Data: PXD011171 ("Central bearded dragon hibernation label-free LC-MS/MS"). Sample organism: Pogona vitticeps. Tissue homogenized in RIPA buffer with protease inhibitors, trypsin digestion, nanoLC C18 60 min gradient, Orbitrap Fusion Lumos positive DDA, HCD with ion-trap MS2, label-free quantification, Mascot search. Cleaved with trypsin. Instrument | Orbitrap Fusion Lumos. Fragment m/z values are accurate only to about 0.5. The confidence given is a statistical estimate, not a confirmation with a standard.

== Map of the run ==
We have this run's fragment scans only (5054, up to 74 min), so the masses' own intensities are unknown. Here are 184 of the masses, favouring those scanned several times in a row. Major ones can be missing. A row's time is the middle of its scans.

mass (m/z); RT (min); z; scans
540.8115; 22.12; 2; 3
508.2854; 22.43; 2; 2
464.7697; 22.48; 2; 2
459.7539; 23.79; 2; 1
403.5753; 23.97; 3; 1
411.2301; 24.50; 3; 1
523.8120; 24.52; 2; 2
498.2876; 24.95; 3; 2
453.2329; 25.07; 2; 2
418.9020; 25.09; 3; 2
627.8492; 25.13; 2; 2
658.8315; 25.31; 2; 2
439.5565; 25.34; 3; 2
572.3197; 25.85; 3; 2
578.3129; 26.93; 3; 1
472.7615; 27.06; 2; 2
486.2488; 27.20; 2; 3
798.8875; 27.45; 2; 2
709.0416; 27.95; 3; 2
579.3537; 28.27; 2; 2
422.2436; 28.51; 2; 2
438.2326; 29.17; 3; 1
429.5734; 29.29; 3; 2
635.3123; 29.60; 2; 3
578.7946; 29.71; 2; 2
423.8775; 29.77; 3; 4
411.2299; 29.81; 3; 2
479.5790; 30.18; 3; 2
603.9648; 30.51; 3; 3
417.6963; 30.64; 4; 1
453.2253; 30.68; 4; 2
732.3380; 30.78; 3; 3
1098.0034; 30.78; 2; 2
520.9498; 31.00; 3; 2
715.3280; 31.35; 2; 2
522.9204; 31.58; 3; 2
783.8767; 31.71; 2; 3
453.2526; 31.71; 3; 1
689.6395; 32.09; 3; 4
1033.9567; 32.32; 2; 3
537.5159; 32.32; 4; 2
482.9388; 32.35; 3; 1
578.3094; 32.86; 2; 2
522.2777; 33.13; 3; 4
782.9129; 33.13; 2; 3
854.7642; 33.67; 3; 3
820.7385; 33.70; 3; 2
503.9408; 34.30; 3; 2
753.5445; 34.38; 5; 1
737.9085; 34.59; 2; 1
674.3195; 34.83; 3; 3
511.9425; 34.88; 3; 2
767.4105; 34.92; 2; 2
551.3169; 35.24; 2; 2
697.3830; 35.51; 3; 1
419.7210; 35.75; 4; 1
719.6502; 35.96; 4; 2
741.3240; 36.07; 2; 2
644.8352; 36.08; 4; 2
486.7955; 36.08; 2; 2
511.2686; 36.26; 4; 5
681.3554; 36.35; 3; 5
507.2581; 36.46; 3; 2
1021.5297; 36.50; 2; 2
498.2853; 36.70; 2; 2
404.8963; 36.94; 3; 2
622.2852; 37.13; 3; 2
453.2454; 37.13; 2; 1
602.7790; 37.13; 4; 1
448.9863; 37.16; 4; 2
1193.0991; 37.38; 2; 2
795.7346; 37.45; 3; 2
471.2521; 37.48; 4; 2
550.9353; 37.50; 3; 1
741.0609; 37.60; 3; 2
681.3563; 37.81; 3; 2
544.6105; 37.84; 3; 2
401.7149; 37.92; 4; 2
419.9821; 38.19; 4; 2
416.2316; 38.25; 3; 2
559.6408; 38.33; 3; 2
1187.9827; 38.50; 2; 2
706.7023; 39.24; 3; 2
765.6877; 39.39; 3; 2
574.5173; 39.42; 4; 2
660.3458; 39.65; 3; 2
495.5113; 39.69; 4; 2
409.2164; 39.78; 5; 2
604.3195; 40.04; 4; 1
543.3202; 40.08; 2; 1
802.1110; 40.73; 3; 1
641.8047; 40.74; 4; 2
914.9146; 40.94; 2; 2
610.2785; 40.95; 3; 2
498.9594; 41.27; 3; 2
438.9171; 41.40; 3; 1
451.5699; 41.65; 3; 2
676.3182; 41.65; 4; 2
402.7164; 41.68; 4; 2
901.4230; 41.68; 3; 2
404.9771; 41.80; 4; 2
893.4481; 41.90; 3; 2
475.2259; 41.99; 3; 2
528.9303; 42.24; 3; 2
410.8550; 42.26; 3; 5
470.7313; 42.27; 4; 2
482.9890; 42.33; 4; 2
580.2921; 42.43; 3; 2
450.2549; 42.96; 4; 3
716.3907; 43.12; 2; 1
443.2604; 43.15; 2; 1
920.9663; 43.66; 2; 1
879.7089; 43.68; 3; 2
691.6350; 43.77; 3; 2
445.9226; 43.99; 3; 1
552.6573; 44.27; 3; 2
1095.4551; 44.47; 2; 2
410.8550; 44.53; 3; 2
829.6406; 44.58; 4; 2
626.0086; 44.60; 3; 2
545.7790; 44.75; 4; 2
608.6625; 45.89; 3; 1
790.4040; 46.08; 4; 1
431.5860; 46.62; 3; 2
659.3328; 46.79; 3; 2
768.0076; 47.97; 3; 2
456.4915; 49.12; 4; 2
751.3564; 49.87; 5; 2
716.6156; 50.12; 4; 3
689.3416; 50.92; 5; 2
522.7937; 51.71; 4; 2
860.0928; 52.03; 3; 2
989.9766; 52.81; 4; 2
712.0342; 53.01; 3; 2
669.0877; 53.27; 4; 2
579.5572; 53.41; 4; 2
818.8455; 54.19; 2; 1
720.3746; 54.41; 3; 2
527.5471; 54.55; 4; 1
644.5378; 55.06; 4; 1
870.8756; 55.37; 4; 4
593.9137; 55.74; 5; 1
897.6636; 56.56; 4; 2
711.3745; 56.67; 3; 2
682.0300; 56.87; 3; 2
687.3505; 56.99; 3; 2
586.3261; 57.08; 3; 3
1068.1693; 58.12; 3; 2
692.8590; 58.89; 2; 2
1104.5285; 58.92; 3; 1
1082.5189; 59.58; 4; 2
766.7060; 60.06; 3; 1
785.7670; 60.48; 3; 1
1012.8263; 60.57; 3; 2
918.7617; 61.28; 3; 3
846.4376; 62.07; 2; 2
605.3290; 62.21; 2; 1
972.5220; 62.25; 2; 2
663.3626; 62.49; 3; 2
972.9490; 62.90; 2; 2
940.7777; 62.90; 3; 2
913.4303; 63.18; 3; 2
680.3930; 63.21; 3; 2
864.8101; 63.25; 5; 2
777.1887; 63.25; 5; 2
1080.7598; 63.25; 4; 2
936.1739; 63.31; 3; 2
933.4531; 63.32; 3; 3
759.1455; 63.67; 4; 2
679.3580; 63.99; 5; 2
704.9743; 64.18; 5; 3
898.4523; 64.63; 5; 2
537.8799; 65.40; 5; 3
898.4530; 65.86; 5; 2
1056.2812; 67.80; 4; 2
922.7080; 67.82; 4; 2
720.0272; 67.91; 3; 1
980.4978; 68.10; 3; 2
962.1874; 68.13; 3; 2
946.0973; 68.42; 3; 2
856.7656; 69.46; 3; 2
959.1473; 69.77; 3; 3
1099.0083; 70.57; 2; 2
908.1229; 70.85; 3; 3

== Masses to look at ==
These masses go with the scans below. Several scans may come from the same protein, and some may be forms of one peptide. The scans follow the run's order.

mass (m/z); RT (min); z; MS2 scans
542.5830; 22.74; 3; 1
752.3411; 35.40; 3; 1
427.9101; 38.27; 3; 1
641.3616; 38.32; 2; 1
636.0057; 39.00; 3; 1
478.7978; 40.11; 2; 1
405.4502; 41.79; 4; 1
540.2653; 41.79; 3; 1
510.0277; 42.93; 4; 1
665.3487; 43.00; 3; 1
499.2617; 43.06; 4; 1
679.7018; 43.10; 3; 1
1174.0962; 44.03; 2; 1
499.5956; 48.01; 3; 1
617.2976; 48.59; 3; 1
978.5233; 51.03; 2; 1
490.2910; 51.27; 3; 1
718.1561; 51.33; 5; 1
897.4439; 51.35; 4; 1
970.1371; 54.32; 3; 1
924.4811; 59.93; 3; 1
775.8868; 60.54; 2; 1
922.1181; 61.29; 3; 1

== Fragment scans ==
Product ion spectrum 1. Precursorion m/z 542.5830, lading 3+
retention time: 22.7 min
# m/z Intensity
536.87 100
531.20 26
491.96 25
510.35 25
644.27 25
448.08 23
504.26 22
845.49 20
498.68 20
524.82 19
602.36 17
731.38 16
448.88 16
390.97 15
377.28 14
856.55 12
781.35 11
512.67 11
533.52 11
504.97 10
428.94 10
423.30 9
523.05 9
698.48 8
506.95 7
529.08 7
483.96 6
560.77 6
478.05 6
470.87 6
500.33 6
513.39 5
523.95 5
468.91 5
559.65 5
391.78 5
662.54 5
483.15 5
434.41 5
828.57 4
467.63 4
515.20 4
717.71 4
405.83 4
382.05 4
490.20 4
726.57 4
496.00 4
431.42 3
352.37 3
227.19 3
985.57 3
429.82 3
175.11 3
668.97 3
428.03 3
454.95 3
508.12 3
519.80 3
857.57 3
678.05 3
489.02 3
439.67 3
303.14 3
First choice: DREQDHNEGNKQR (99%)
From: Voltage-dependent L-type calcium channel subunit beta-2 (CACNB2, A0A6J0VCQ7)
Interpreted peaks:
175.11 y1
303.14 y2
423.30 y7 2+
431.42 y3
448.08 b7 2+
491.96 y8 2+
512.67 b8 2+
536.87 precursor-H2O 3+
602.36 y5
644.27 b5
678.05 y11 2+
731.38 y6
781.35 b6
845.49 y7

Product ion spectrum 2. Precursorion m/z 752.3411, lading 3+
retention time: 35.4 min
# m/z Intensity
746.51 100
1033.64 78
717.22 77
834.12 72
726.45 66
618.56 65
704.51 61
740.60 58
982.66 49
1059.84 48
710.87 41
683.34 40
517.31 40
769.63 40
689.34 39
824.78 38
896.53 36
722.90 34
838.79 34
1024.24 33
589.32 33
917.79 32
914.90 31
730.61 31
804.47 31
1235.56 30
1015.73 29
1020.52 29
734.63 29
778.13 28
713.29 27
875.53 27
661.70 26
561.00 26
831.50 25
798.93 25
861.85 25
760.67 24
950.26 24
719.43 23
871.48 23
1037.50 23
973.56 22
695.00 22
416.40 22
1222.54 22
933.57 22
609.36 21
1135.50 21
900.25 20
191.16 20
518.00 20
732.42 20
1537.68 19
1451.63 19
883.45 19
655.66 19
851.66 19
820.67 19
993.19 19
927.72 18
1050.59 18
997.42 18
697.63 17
First choice: HSSRSYLSDSDSESKPAETTA (99%)
From: Unconventional myosin-XVIIIa isoform X6 (MYO18A, A0ABM5ENP3)
Interpreted peaks:
191.16 y2
416.40 b7 2+
517.31 b9 2+
561.00 b10 2+
589.32 y6
609.36 b11-H2O 2+
618.56 b11 2+
655.66 b18 3+
661.70 b12 2+
689.34 b19 3+
713.29 y14 2+
717.22 y7
722.90 b20 3+
726.45 b13 2+
746.51 precursor-H2O 3+
769.63 y15 2+
804.47 y8
831.50 b7
834.12 b15 2+
917.79 b17 2+
933.57 y9
973.56 b18-H2O 2+
982.66 b18 2+
1020.52 y10
1050.59 y20-H2O 2+
1059.84 y20 2+
1135.50 y11
1222.54 y12
1235.56 b11
1451.63 b13
1537.68 y15

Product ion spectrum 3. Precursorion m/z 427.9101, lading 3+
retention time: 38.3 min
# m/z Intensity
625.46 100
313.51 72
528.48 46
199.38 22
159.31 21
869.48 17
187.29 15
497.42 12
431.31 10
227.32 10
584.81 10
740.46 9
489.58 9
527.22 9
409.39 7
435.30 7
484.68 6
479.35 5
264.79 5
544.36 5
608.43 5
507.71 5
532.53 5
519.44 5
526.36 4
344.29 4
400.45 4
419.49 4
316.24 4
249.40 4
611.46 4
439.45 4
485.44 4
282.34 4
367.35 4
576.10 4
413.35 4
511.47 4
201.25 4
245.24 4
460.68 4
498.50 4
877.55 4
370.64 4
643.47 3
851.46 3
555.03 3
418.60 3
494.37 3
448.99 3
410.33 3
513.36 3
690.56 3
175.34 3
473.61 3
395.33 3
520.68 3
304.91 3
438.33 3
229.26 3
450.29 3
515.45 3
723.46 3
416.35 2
First choice: ILSVEDPPQRK (99%)
From: Electron transfer flavoprotein subunit beta (ETFB, A0ABM5ET46)
Interpreted peaks:
199.38 a2
227.32 b2
313.51 y5 2+
395.33 b4-H2O
431.31 y3
435.30 y7 2+
528.48 y9 2+ or y4
584.81 y10 2+
625.46 y5
740.46 y6
851.46 b8
869.48 y7

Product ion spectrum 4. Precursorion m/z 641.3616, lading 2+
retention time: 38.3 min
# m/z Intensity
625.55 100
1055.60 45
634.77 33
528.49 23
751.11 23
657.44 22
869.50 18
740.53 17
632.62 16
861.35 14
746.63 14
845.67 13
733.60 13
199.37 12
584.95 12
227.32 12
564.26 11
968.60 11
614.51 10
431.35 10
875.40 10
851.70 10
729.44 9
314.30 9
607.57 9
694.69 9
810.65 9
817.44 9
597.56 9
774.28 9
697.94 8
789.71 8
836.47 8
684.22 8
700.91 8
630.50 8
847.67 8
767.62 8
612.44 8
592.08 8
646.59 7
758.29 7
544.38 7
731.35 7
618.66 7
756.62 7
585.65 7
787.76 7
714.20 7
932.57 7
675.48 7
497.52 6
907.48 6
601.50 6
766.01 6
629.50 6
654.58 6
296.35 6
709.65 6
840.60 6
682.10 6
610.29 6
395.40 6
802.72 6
Same neutral mass as scan 3, at another charge and at about the same time. Recurring here: that scan's b2, y3, y5, y6, y7 and y10 2+.
First choice: ILSVEDPPQRK (99%)
From: Electron transfer flavoprotein subunit beta (ETFB, A0ABM5ET46)
Interpreted peaks:
199.37 a2
227.32 b2
296.35 b3-H2O
314.30 b3
395.40 b4-H2O
431.35 y3
528.49 y4 or y9 2+
584.95 y10 2+
625.55 y5
629.50 a6
632.62 precursor-H2O 2+
657.44 b6
740.53 y6
869.50 y7
968.60 y8
1055.60 y9

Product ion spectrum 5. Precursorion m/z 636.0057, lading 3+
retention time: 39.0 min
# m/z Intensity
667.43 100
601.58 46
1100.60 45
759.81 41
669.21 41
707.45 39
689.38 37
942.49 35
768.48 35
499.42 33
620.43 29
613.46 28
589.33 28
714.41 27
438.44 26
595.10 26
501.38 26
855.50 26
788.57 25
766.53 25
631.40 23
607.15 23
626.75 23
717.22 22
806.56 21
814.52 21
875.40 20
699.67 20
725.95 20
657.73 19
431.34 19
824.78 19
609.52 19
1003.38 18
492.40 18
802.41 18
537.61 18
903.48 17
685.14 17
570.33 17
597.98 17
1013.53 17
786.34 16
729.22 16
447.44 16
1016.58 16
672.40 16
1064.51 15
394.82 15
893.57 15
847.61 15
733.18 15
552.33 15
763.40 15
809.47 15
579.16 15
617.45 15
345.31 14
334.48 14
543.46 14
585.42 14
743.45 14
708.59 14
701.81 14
First choice: VHAALQSVSASSTPAPSPAK (99%)
From: Caskin-1 isoform X1 (CASKIN1, A0ABM5EZ74)
Interpreted peaks:
447.44 b9 2+
492.40 b5
499.42 y5
552.33 y6-H2O
570.33 y6
620.43 b6
667.43 y7
669.21 b14 2+
689.38 b7-H2O
707.45 b7
708.59 b7 isotope
768.48 y8
806.56 b8
855.50 y9
893.57 b9
942.49 y10
1013.53 y11
1100.60 y12

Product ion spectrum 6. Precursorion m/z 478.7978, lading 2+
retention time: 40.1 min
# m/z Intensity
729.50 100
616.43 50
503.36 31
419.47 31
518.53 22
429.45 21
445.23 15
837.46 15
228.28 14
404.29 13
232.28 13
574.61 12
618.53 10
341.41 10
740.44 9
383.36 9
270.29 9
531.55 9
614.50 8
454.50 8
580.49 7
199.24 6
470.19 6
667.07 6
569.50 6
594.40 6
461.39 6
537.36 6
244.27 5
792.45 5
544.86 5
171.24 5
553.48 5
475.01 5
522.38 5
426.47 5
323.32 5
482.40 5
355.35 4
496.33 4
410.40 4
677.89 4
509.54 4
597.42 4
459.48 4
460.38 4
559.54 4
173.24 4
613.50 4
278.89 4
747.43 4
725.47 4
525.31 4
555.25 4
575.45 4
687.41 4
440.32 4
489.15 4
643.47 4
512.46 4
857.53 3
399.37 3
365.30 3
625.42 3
First choice: VKLIVGDGR (95%)
From: Protein-L-isoaspartate(D-aspartate) O-methyltransferase (PCMT1, A0ABM5G1M0)
Interpreted peaks:
228.28 b2
232.28 y2
323.32 b3-H2O
341.41 b3
404.29 y4
426.47 a4
429.45 y8 2+
454.50 b4
503.36 y5
553.48 b5
616.43 y6
725.47 b7
729.50 y7
857.53 y8

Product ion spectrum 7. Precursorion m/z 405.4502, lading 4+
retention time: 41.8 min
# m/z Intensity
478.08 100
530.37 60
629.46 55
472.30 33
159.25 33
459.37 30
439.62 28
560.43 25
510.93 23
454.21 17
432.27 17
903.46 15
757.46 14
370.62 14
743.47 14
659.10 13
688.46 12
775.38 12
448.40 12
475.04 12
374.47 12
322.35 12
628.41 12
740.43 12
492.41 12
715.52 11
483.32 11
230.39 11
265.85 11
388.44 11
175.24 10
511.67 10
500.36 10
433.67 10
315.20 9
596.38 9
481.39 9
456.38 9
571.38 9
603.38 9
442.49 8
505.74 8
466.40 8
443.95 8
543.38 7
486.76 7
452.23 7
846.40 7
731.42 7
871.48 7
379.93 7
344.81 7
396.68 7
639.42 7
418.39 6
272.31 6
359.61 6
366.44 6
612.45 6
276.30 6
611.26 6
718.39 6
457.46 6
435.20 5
First choice: SGDQRGNFQVAHFR (99%)
From: Phosphatidylethanolamine-binding protein 1 (PEBP1, A0A6J0SCF1)
Interpreted peaks:
175.24 y1
230.39 y3 2+
265.85 y4 2+
322.35 y2
459.37 y3
511.67 y13 3+
530.37 y4
612.45 y5-NH3
629.46 y5
715.52 b7
740.43 y6-NH3
757.46 y6

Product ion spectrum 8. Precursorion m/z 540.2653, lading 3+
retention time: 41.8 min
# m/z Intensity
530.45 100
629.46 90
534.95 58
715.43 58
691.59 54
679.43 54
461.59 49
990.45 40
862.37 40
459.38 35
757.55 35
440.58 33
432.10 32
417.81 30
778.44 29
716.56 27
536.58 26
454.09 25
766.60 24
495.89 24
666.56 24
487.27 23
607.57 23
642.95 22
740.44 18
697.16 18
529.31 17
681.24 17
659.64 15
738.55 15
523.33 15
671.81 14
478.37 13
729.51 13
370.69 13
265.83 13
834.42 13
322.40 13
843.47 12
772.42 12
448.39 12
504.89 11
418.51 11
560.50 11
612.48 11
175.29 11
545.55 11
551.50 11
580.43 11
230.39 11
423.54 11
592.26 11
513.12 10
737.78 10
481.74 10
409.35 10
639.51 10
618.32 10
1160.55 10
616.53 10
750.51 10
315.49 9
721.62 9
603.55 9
Same neutral mass as scan 7, at another charge and at about the same time. Recurring here: scan 7's y1, y2, y3, y3 2+, y4, y4 2+, y5 and y6.
First choice: SGDQRGNFQVAHFR (99%)
From: Phosphatidylethanolamine-binding protein 1 (PEBP1, A0A6J0SCF1)
Interpreted peaks:
175.29 y1
230.39 y3 2+
265.83 y4 2+
315.49 y5 2+
322.40 y2
432.10 b8 2+
459.38 y3
495.89 b9 2+
530.45 y4
536.58 b10-H2O 2+
545.55 b10 2+
616.53 y10 2+
629.46 y5
715.43 b7
716.56 b7 isotope
740.44 y6-NH3
757.55 y6
766.60 y13 2+
862.37 b8
990.45 b9
1160.55 b11

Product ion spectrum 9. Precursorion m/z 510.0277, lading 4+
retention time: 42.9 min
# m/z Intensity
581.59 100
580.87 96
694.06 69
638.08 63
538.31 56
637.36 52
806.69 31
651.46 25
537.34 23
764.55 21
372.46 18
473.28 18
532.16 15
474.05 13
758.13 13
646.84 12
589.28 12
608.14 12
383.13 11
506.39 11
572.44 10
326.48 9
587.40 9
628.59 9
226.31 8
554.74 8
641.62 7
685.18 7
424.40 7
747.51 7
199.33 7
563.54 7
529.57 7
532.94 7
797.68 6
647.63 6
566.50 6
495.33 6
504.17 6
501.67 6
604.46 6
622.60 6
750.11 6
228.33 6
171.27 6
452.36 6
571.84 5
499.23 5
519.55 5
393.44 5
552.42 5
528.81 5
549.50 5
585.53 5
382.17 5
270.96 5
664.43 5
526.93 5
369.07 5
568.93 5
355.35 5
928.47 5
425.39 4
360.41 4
First choice: VKPTPQLLSQSDRPMSPR (99%)
From: Caskin-1 isoform X1 (CASKIN1, A0ABM5EZ74)
Interpreted peaks:
228.33 b2
326.48 b6 2+
372.46 y6 2+
383.13 b7 2+
473.28 y4-NH3 or y8 2+
506.39 b5-NH3
537.34 y9 2+
580.87 y10 2+
587.40 y5
628.59 y11-H2O 2+
637.36 y11 2+
646.84 y17 3+
651.46 b6
694.06 y12 2+
747.51 b7-NH3
758.13 y13 2+
764.55 b7
806.69 y14 2+
928.47 y8-NH3

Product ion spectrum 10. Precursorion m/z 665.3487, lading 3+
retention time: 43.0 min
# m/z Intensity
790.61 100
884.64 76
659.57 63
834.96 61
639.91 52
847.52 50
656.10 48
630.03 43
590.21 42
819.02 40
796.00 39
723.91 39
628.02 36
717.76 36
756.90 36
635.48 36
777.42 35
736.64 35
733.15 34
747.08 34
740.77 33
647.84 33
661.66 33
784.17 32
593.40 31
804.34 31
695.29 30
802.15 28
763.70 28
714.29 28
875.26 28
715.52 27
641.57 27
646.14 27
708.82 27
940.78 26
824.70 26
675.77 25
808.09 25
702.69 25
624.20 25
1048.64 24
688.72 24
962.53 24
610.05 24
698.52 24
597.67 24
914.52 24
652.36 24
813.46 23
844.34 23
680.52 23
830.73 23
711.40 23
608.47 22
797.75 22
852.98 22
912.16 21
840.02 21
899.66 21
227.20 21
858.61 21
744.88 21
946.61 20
First choice: LLVDGHVENAVAEEKSQR (99%)
From: Alpha-taxilin (TXLNA, A0A6J0U640)
Interpreted peaks:
227.20 b2
590.21 y16 3+
610.05 b12 2+
628.02 y17 3+
635.48 b6
659.57 precursor-H2O 3+
680.52 y12 2+
777.42 y14 2+
834.96 y15 2+
847.52 y7
884.64 y16 2+
946.61 y8
1048.64 b10

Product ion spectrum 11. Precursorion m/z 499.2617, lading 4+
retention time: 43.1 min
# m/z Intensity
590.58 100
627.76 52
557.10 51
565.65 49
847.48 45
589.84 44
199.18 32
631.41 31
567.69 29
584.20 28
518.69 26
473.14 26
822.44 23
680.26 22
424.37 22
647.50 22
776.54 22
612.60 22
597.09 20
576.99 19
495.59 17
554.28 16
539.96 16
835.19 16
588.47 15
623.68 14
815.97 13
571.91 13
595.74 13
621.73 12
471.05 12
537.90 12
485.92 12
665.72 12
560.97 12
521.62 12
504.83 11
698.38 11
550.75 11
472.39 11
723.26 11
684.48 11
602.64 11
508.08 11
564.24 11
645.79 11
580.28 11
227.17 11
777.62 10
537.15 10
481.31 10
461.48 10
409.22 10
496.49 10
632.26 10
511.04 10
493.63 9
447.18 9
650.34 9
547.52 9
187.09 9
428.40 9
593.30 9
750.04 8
Same neutral mass as scan 10, at another charge and at about the same time. Recurring here: that scan's b2, y7, y15 2+ and y17 3+.
First choice: LLVDGHVENAVAEEKSQR (95%)
From: Alpha-taxilin (TXLNA, A0A6J0U640)
Interpreted peaks:
199.18 a2
227.17 b2
557.10 y15 3+
627.76 y17 3+
647.50 y5
776.54 y6
835.19 y15 2+
847.48 y7

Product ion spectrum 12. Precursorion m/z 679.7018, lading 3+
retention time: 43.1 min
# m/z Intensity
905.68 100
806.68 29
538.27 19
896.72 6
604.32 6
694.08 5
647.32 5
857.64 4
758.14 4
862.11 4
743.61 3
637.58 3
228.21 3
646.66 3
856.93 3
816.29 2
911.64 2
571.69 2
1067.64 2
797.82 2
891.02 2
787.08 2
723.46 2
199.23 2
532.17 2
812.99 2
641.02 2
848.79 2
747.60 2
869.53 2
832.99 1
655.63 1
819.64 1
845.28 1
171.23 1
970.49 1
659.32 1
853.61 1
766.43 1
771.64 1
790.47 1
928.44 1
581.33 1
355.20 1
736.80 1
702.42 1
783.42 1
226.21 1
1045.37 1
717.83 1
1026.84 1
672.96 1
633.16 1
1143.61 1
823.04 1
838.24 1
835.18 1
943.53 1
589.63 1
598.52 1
The same neutral mass as scan 9, at another charge and at about the same time. The peaks in common include that scan's b2, y11 2+, y12 2+, y13 2+, y14 2+ and y17 3+.
First choice: VKPTPQLLSQSDRPMSPR (90%)
From: Caskin-1 isoform X1 (CASKIN1, A0ABM5EZ74)
Interpreted peaks:
228.21 b2
604.32 y16 3+
637.58 y11 2+
646.66 y17 3+
694.08 y12 2+
743.61 y6
758.14 y13 2+
806.68 y14 2+
856.93 y15 2+
905.68 y16 2+

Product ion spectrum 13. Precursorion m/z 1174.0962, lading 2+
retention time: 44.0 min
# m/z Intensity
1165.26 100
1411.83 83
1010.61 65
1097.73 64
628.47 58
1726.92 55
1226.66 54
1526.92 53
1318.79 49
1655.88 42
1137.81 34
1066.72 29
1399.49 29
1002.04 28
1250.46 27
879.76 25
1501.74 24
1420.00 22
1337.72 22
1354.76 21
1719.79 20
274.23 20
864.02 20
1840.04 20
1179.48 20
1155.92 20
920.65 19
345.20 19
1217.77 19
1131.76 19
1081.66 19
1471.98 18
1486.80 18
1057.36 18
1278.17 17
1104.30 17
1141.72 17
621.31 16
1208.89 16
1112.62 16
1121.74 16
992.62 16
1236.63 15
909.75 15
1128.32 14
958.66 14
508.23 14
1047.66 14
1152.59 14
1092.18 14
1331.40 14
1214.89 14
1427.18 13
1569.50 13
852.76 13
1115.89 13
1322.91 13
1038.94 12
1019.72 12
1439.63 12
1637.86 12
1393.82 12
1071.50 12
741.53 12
First choice: SQEYLAEDGKESPATLPKEVR (99%)
From: Caskin-1 isoform X1 (CASKIN1, A0ABM5EZ74)
Interpreted peaks:
274.23 y2
345.20 b3
508.23 b4
621.31 b5
628.47 y5
741.53 y6
864.02 y16 2+
920.65 y17 2+
992.62 y9-H2O
1002.04 y18 2+
1010.61 y9
1066.72 y19 2+
1097.73 y10
1121.74 y20-H2O 2+ or b10
1165.26 precursor-H2O 2+
1226.66 y11
1250.46 b11
1337.72 b12 or y12-NH3
1354.76 y12
1393.82 y13-H2O
1411.83 y13
1526.92 y14
1637.86 y15-H2O
1655.88 y15
1719.79 b16
1726.92 y16
1840.04 y17

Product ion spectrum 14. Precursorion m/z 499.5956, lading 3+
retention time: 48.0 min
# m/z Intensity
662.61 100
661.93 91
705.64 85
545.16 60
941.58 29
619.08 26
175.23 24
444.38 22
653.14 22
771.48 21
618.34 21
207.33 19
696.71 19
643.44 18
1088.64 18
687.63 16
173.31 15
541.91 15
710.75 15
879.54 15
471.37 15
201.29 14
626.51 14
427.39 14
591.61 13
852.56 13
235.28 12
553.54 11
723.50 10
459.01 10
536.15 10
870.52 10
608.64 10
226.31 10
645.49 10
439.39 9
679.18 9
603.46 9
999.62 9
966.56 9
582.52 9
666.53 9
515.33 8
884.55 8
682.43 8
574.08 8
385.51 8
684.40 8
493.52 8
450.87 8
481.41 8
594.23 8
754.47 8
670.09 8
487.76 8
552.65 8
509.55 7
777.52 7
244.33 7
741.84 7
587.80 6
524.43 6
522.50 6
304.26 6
First choice: SSSFFGLKKAPQEA (99%)
From: Diacylglycerol kinase (DGKA, A0A6J0SQ98)
Interpreted peaks:
175.23 b2
444.38 y4
471.37 y9 2+
515.33 y5
545.16 y10 2+
618.34 y11 2+
643.44 y6
661.93 y12 2+
705.64 y13 2+
754.47 y7-NH3
771.48 y7
884.55 y8
941.58 y9
1088.64 y10

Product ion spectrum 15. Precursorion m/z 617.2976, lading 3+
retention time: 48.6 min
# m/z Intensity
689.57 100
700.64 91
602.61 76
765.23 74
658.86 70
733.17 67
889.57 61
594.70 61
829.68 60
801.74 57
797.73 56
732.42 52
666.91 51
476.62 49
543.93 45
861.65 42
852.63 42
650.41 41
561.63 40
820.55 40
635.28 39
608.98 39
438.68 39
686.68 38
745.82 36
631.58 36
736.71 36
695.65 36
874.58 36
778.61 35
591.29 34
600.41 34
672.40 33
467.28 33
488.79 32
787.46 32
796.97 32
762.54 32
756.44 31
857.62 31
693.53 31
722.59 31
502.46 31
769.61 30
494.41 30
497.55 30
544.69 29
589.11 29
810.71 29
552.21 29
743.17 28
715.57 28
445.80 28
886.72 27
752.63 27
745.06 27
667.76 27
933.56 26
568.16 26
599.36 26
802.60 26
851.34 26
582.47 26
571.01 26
First choice: GAEEM[+15.9949]ETVIPTDVMRR (75%); GAEEMETVIPTDVM[+15.9949]RR (20%)
From: protein deglycase (PARK7, A0A6J0U6X8)
Interpreted peaks (first sequence):
488.79 b9 2+ or y12 3+
494.41 y8 2+
543.93 y9 2+
658.86 y11 2+
732.42 y12 2+
796.97 y13 2+
861.65 y14 2+
874.58 y7

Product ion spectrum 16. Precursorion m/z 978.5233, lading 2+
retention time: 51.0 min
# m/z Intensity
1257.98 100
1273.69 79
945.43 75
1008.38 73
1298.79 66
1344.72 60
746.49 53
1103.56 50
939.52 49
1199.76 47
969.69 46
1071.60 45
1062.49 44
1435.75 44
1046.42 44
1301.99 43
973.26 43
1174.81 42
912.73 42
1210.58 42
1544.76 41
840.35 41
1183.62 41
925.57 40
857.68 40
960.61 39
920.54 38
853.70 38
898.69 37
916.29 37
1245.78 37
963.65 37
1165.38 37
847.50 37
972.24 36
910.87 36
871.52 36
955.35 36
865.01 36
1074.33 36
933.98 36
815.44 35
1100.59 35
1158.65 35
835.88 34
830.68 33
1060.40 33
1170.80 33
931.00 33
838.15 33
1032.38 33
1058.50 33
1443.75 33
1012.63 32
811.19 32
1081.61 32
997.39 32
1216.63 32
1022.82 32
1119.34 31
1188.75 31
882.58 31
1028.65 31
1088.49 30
First choice: AGIAVTVAGLGGKDPVQC[+57.0215]SR (99%)
From: protein deglycase (PARK7, A0A6J0U6X8)
Interpreted peaks:
746.49 y6
969.69 precursor-H2O 2+
1046.42 y9
1103.56 y10
1210.58 b14
1216.63 y11
1273.69 y12
1344.72 y13
1443.75 y14
1544.76 y15

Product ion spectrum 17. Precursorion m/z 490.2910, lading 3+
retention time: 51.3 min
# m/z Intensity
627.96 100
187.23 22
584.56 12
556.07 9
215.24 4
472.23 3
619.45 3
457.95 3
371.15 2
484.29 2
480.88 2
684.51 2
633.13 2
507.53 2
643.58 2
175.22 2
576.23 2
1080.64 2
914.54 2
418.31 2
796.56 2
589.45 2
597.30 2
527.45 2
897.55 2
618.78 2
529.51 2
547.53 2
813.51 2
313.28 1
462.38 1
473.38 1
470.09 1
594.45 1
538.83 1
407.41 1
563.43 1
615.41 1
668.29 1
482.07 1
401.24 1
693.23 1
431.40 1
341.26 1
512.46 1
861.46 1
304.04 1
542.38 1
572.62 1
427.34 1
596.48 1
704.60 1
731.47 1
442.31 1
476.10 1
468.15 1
First choice: TISGPVTGLVAAARR (99%)
From: Caskin-1 isoform X1 (CASKIN1, A0ABM5EZ74)
Interpreted peaks:
187.23 a2
215.24 b2
371.15 y11 3+
457.95 y9 2+
484.29 precursor-H2O 3+
556.07 y11 2+
584.56 y12 2+
627.96 y13 2+
684.51 y14 2+

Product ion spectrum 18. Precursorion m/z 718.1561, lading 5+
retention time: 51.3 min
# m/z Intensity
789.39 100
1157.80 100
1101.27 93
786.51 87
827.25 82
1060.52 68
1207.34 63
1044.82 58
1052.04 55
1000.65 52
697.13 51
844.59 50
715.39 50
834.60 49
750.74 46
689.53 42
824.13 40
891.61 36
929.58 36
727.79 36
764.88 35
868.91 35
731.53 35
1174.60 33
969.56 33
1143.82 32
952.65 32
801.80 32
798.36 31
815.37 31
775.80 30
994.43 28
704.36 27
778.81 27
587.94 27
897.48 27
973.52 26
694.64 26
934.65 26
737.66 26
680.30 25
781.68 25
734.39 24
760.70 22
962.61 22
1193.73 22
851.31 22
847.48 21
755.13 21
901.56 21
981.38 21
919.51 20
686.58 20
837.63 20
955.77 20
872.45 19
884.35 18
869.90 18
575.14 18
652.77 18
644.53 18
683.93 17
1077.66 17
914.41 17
First choice: AHSLNRYAVSDSEQERDELLVPDAGPYATVQR (90%)
From: Caskin-1 isoform X1 (CASKIN1, A0ABM5EZ74)
Interpreted peaks:
587.94 y11 2+
737.66 y6
834.60 y7
844.59 b15 2+
872.45 y16 2+
891.61 y8
962.61 y9
1044.82 b18 2+
1077.66 y10
1101.27 b19 2+
1143.82 y20 2+
1157.80 b20 2+
1174.60 y11
1207.34 b21 2+

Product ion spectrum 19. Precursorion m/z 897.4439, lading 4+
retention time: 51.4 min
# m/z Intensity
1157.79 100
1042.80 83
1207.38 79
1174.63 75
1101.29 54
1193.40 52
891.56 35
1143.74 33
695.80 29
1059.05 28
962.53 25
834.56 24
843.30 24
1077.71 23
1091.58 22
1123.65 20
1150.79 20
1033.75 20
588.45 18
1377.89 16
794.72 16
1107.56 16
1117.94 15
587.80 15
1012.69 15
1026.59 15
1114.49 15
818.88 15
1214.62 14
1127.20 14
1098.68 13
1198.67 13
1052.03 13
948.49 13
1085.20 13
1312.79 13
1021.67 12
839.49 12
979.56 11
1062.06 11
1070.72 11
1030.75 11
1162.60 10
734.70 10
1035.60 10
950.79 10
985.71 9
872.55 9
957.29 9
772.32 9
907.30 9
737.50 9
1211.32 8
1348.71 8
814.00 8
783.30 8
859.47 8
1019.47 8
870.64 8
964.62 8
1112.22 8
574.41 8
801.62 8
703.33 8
Same neutral mass as scan 18, in a different charge state and at about the same time. Shared peaks include that scan's y6, y7, y8, y9, y10, y11, y16 2+ and y20 2+.
First choice: AHSLNRYAVSDSEQERDELLVPDAGPYATVQR (99%)
From: Caskin-1 isoform X1 (CASKIN1, A0ABM5EZ74)
Interpreted peaks:
574.41 y5
737.50 y6
834.56 y7
872.55 y16 2+
891.56 y8
950.79 y17 2+
962.53 y9
1012.69 b9
1035.60 b18-H2O 2+
1077.71 y10
1101.29 b19 2+
1143.74 y20 2+
1157.79 b20 2+
1174.63 y11
1207.38 b21 2+
1214.62 b11
1348.71 b24 2+

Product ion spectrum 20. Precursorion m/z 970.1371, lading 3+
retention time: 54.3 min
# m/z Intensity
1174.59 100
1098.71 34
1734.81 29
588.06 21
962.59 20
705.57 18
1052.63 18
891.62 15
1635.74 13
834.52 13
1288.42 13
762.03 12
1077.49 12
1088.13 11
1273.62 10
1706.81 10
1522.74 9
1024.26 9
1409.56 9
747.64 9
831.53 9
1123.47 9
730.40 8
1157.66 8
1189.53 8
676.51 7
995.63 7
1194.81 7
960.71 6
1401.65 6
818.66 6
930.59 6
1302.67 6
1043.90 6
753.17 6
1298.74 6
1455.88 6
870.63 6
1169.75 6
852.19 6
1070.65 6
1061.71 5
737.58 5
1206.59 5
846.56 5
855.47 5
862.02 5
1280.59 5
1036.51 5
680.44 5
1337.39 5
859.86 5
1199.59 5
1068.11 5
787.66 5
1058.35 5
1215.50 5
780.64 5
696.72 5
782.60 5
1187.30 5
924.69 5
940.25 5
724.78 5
Compared with scan 18, the neutral mass is about 678.35 Da lighter. Shared peaks include scan 18's y7, y8, y9, y10, y11 and y11 2+. Shifted by that mass, divided by the ion's charge: scan 18's b18 2+ to 705.57 (b12 2+ here), b19 2+ to 762.03 (b13 2+ here).
First choice: YAVSDSEQERDELLVPDAGPYATVQR (99%)
From: Caskin-1 isoform X1 (CASKIN1, A0ABM5EZ74)
Interpreted peaks:
588.06 y11 2+
705.57 b12 2+
762.03 b13 2+
834.52 y7
891.62 y8
962.59 y9
1077.49 y10
1174.59 y11
1187.30 y21 2+
1273.62 y12
1280.59 b11
1288.42 y23 2+
1409.56 b12
1522.74 b13
1635.74 b14
1706.81 a15
1734.81 b15

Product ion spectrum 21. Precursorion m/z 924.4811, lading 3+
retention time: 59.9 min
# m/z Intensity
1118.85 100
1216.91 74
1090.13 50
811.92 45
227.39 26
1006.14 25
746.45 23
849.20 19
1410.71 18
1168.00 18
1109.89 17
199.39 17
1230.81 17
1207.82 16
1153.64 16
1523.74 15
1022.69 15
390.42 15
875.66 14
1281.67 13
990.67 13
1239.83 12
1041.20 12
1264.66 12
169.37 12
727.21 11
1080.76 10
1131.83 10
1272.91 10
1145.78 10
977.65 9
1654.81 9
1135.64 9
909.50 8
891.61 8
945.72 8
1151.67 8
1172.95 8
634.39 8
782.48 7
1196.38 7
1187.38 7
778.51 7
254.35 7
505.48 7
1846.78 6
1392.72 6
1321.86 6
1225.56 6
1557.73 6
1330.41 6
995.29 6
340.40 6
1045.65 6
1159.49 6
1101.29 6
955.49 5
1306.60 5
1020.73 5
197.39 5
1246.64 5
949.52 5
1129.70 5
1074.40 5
First choice: LILPVGPAGGNQMLEQYDKLEDGSVK (99%)
From: Protein-L-isoaspartate(D-aspartate) O-methyltransferase (PCMT1, A0ABM5G1M0)
Interpreted peaks:
199.39 a2
227.39 b2
340.40 b3
390.42 y4
505.48 y5
634.39 y6
727.21 y20 3+
849.20 y24 3+
875.66 y8 or b10
891.61 b17 2+
977.65 y17 2+
990.67 y9
1006.14 y18 2+
1090.13 y20 2+
1109.89 y21-H2O 2+
1118.85 y21 2+
1135.64 y10-H2O
1153.64 y10
1168.00 y22 2+
1207.82 y23-H2O 2+
1216.91 y23 2+
1230.81 b13-H2O
1281.67 y11
1392.72 y12-H2O
1410.71 y12
1523.74 y13
1654.81 y14

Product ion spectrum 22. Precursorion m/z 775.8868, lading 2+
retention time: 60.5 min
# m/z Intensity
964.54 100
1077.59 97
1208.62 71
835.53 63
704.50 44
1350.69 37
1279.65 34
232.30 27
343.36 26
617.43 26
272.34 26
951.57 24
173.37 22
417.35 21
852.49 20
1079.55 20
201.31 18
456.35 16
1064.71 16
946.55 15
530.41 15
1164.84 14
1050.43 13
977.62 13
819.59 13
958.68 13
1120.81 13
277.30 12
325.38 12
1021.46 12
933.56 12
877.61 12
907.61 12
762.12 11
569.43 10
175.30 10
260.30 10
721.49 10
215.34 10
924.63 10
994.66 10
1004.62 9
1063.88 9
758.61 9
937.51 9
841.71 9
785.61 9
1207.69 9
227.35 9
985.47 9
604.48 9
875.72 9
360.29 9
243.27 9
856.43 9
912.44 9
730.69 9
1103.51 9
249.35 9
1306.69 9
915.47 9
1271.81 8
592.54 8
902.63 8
First choice: SIAAMLEMSSIGGGAR (99%)
From: Caskin-1 isoform X1 (CASKIN1, A0ABM5EZ74)
Interpreted peaks:
173.37 a2
175.30 y1
201.31 b2
272.34 b3
325.38 b4-H2O
343.36 b4
360.29 y4
417.35 y5
456.35 b5-H2O
530.41 y6
569.43 b6-H2O
617.43 y7
704.50 y8
835.53 y9
946.55 y10-H2O
964.54 y10
1021.46 b10
1077.59 y11
1208.62 y12
1279.65 y13
1350.69 y14

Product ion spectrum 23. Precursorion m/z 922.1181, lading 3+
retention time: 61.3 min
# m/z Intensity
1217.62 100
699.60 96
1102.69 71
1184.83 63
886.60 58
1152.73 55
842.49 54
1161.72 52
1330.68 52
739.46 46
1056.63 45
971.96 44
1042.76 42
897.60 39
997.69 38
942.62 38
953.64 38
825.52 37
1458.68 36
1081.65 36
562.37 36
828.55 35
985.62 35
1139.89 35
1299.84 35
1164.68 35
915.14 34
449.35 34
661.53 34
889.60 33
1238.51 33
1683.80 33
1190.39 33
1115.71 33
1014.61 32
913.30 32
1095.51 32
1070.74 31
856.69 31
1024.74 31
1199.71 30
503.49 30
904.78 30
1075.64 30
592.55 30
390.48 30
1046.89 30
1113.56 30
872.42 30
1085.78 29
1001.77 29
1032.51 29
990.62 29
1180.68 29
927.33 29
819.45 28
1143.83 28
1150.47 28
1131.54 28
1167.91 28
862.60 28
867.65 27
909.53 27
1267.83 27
First choice: YVWLVYEQPQQLDC[+57.0215]NEPVLTNR (99%)
From: Phosphatidylethanolamine-binding protein 1 (PEBP1, A0A6J0SCF1)
Interpreted peaks:
390.48 y3
449.35 b3
503.49 y4
562.37 b4
661.53 b5
699.60 y6
828.55 y7
842.49 y14 2+
942.62 y8
953.64 b7
1024.74 b16-H2O 2+
1081.65 b8
1102.69 y9
1131.54 b18 2+
1217.62 y10
1238.51 b20 2+
1330.68 y11
1458.68 y12
1683.80 y14

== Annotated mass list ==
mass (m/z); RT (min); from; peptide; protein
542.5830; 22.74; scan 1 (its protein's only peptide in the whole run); DREQDHNEGNKQR; CACNB2 (rests on one peptide)
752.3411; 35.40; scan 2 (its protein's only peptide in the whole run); HSSRSYLSDSDSESKPAETTA; MYO18A (rests on one peptide)
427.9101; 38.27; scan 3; ILSVEDPPQRK; ETFB
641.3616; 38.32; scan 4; ILSVEDPPQRK; ETFB
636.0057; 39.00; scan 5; VHAALQSVSASSTPAPSPAK; CASKIN1
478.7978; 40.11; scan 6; VKLIVGDGR; PCMT1
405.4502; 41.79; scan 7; SGDQRGNFQVAHFR; PEBP1
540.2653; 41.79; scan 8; SGDQRGNFQVAHFR; PEBP1
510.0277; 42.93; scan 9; VKPTPQLLSQSDRPMSPR; CASKIN1
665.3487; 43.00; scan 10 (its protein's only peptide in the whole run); LLVDGHVENAVAEEKSQR; TXLNA (rests on one peptide)
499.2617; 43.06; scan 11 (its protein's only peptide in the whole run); LLVDGHVENAVAEEKSQR; TXLNA (rests on one peptide)
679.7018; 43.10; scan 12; VKPTPQLLSQSDRPMSPR; CASKIN1
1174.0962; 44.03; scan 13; SQEYLAEDGKESPATLPKEVR; CASKIN1
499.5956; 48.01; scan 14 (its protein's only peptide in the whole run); SSSFFGLKKAPQEA; DGKA (rests on one peptide)
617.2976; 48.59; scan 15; GAEEM[+15.9949]ETVIPTDVMRR (site uncertain); PARK7
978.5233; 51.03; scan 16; AGIAVTVAGLGGKDPVQC[+57.0215]SR; PARK7
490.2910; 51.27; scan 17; TISGPVTGLVAAARR; CASKIN1
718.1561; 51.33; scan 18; AHSLNRYAVSDSEQERDELLVPDAGPYATVQR; CASKIN1
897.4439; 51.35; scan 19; AHSLNRYAVSDSEQERDELLVPDAGPYATVQR; CASKIN1
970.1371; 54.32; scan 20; YAVSDSEQERDELLVPDAGPYATVQR; CASKIN1
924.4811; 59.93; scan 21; LILPVGPAGGNQMLEQYDKLEDGSVK; PCMT1
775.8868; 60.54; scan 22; SIAAMLEMSSIGGGAR; CASKIN1
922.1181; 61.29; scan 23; YVWLVYEQPQQLDC[+57.0215]NEPVLTNR; PEBP1

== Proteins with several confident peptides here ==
- Scans 5, 9, 12, 13, 17, 18, 19, 20 and 22: 7 peptides of Caskin-1 isoform X1 (CASKIN1, A0ABM5EZ74). These scans cover residues 835-855, 912-929, 992-1023, 1113-1128, 1188-1202 and 1432-1451 of its 1568 residues.
- Scans 6 and 21: 2 peptides of Protein-L-isoaspartate(D-aspartate) O-methyltransferase (PCMT1, A0ABM5G1M0). These scans cover residues 206-214 and 249-274 of its 298 residues.
- Scans 7, 8 and 23: 2 peptides of Phosphatidylethanolamine-binding protein 1 (PEBP1, A0A6J0SCF1). These scans cover residues 120-155 of its 187 residues.
- Scans 15 and 16: 2 peptides of protein deglycase (PARK7, A0A6J0U6X8). These scans cover residues 13-48 of its 189 residues.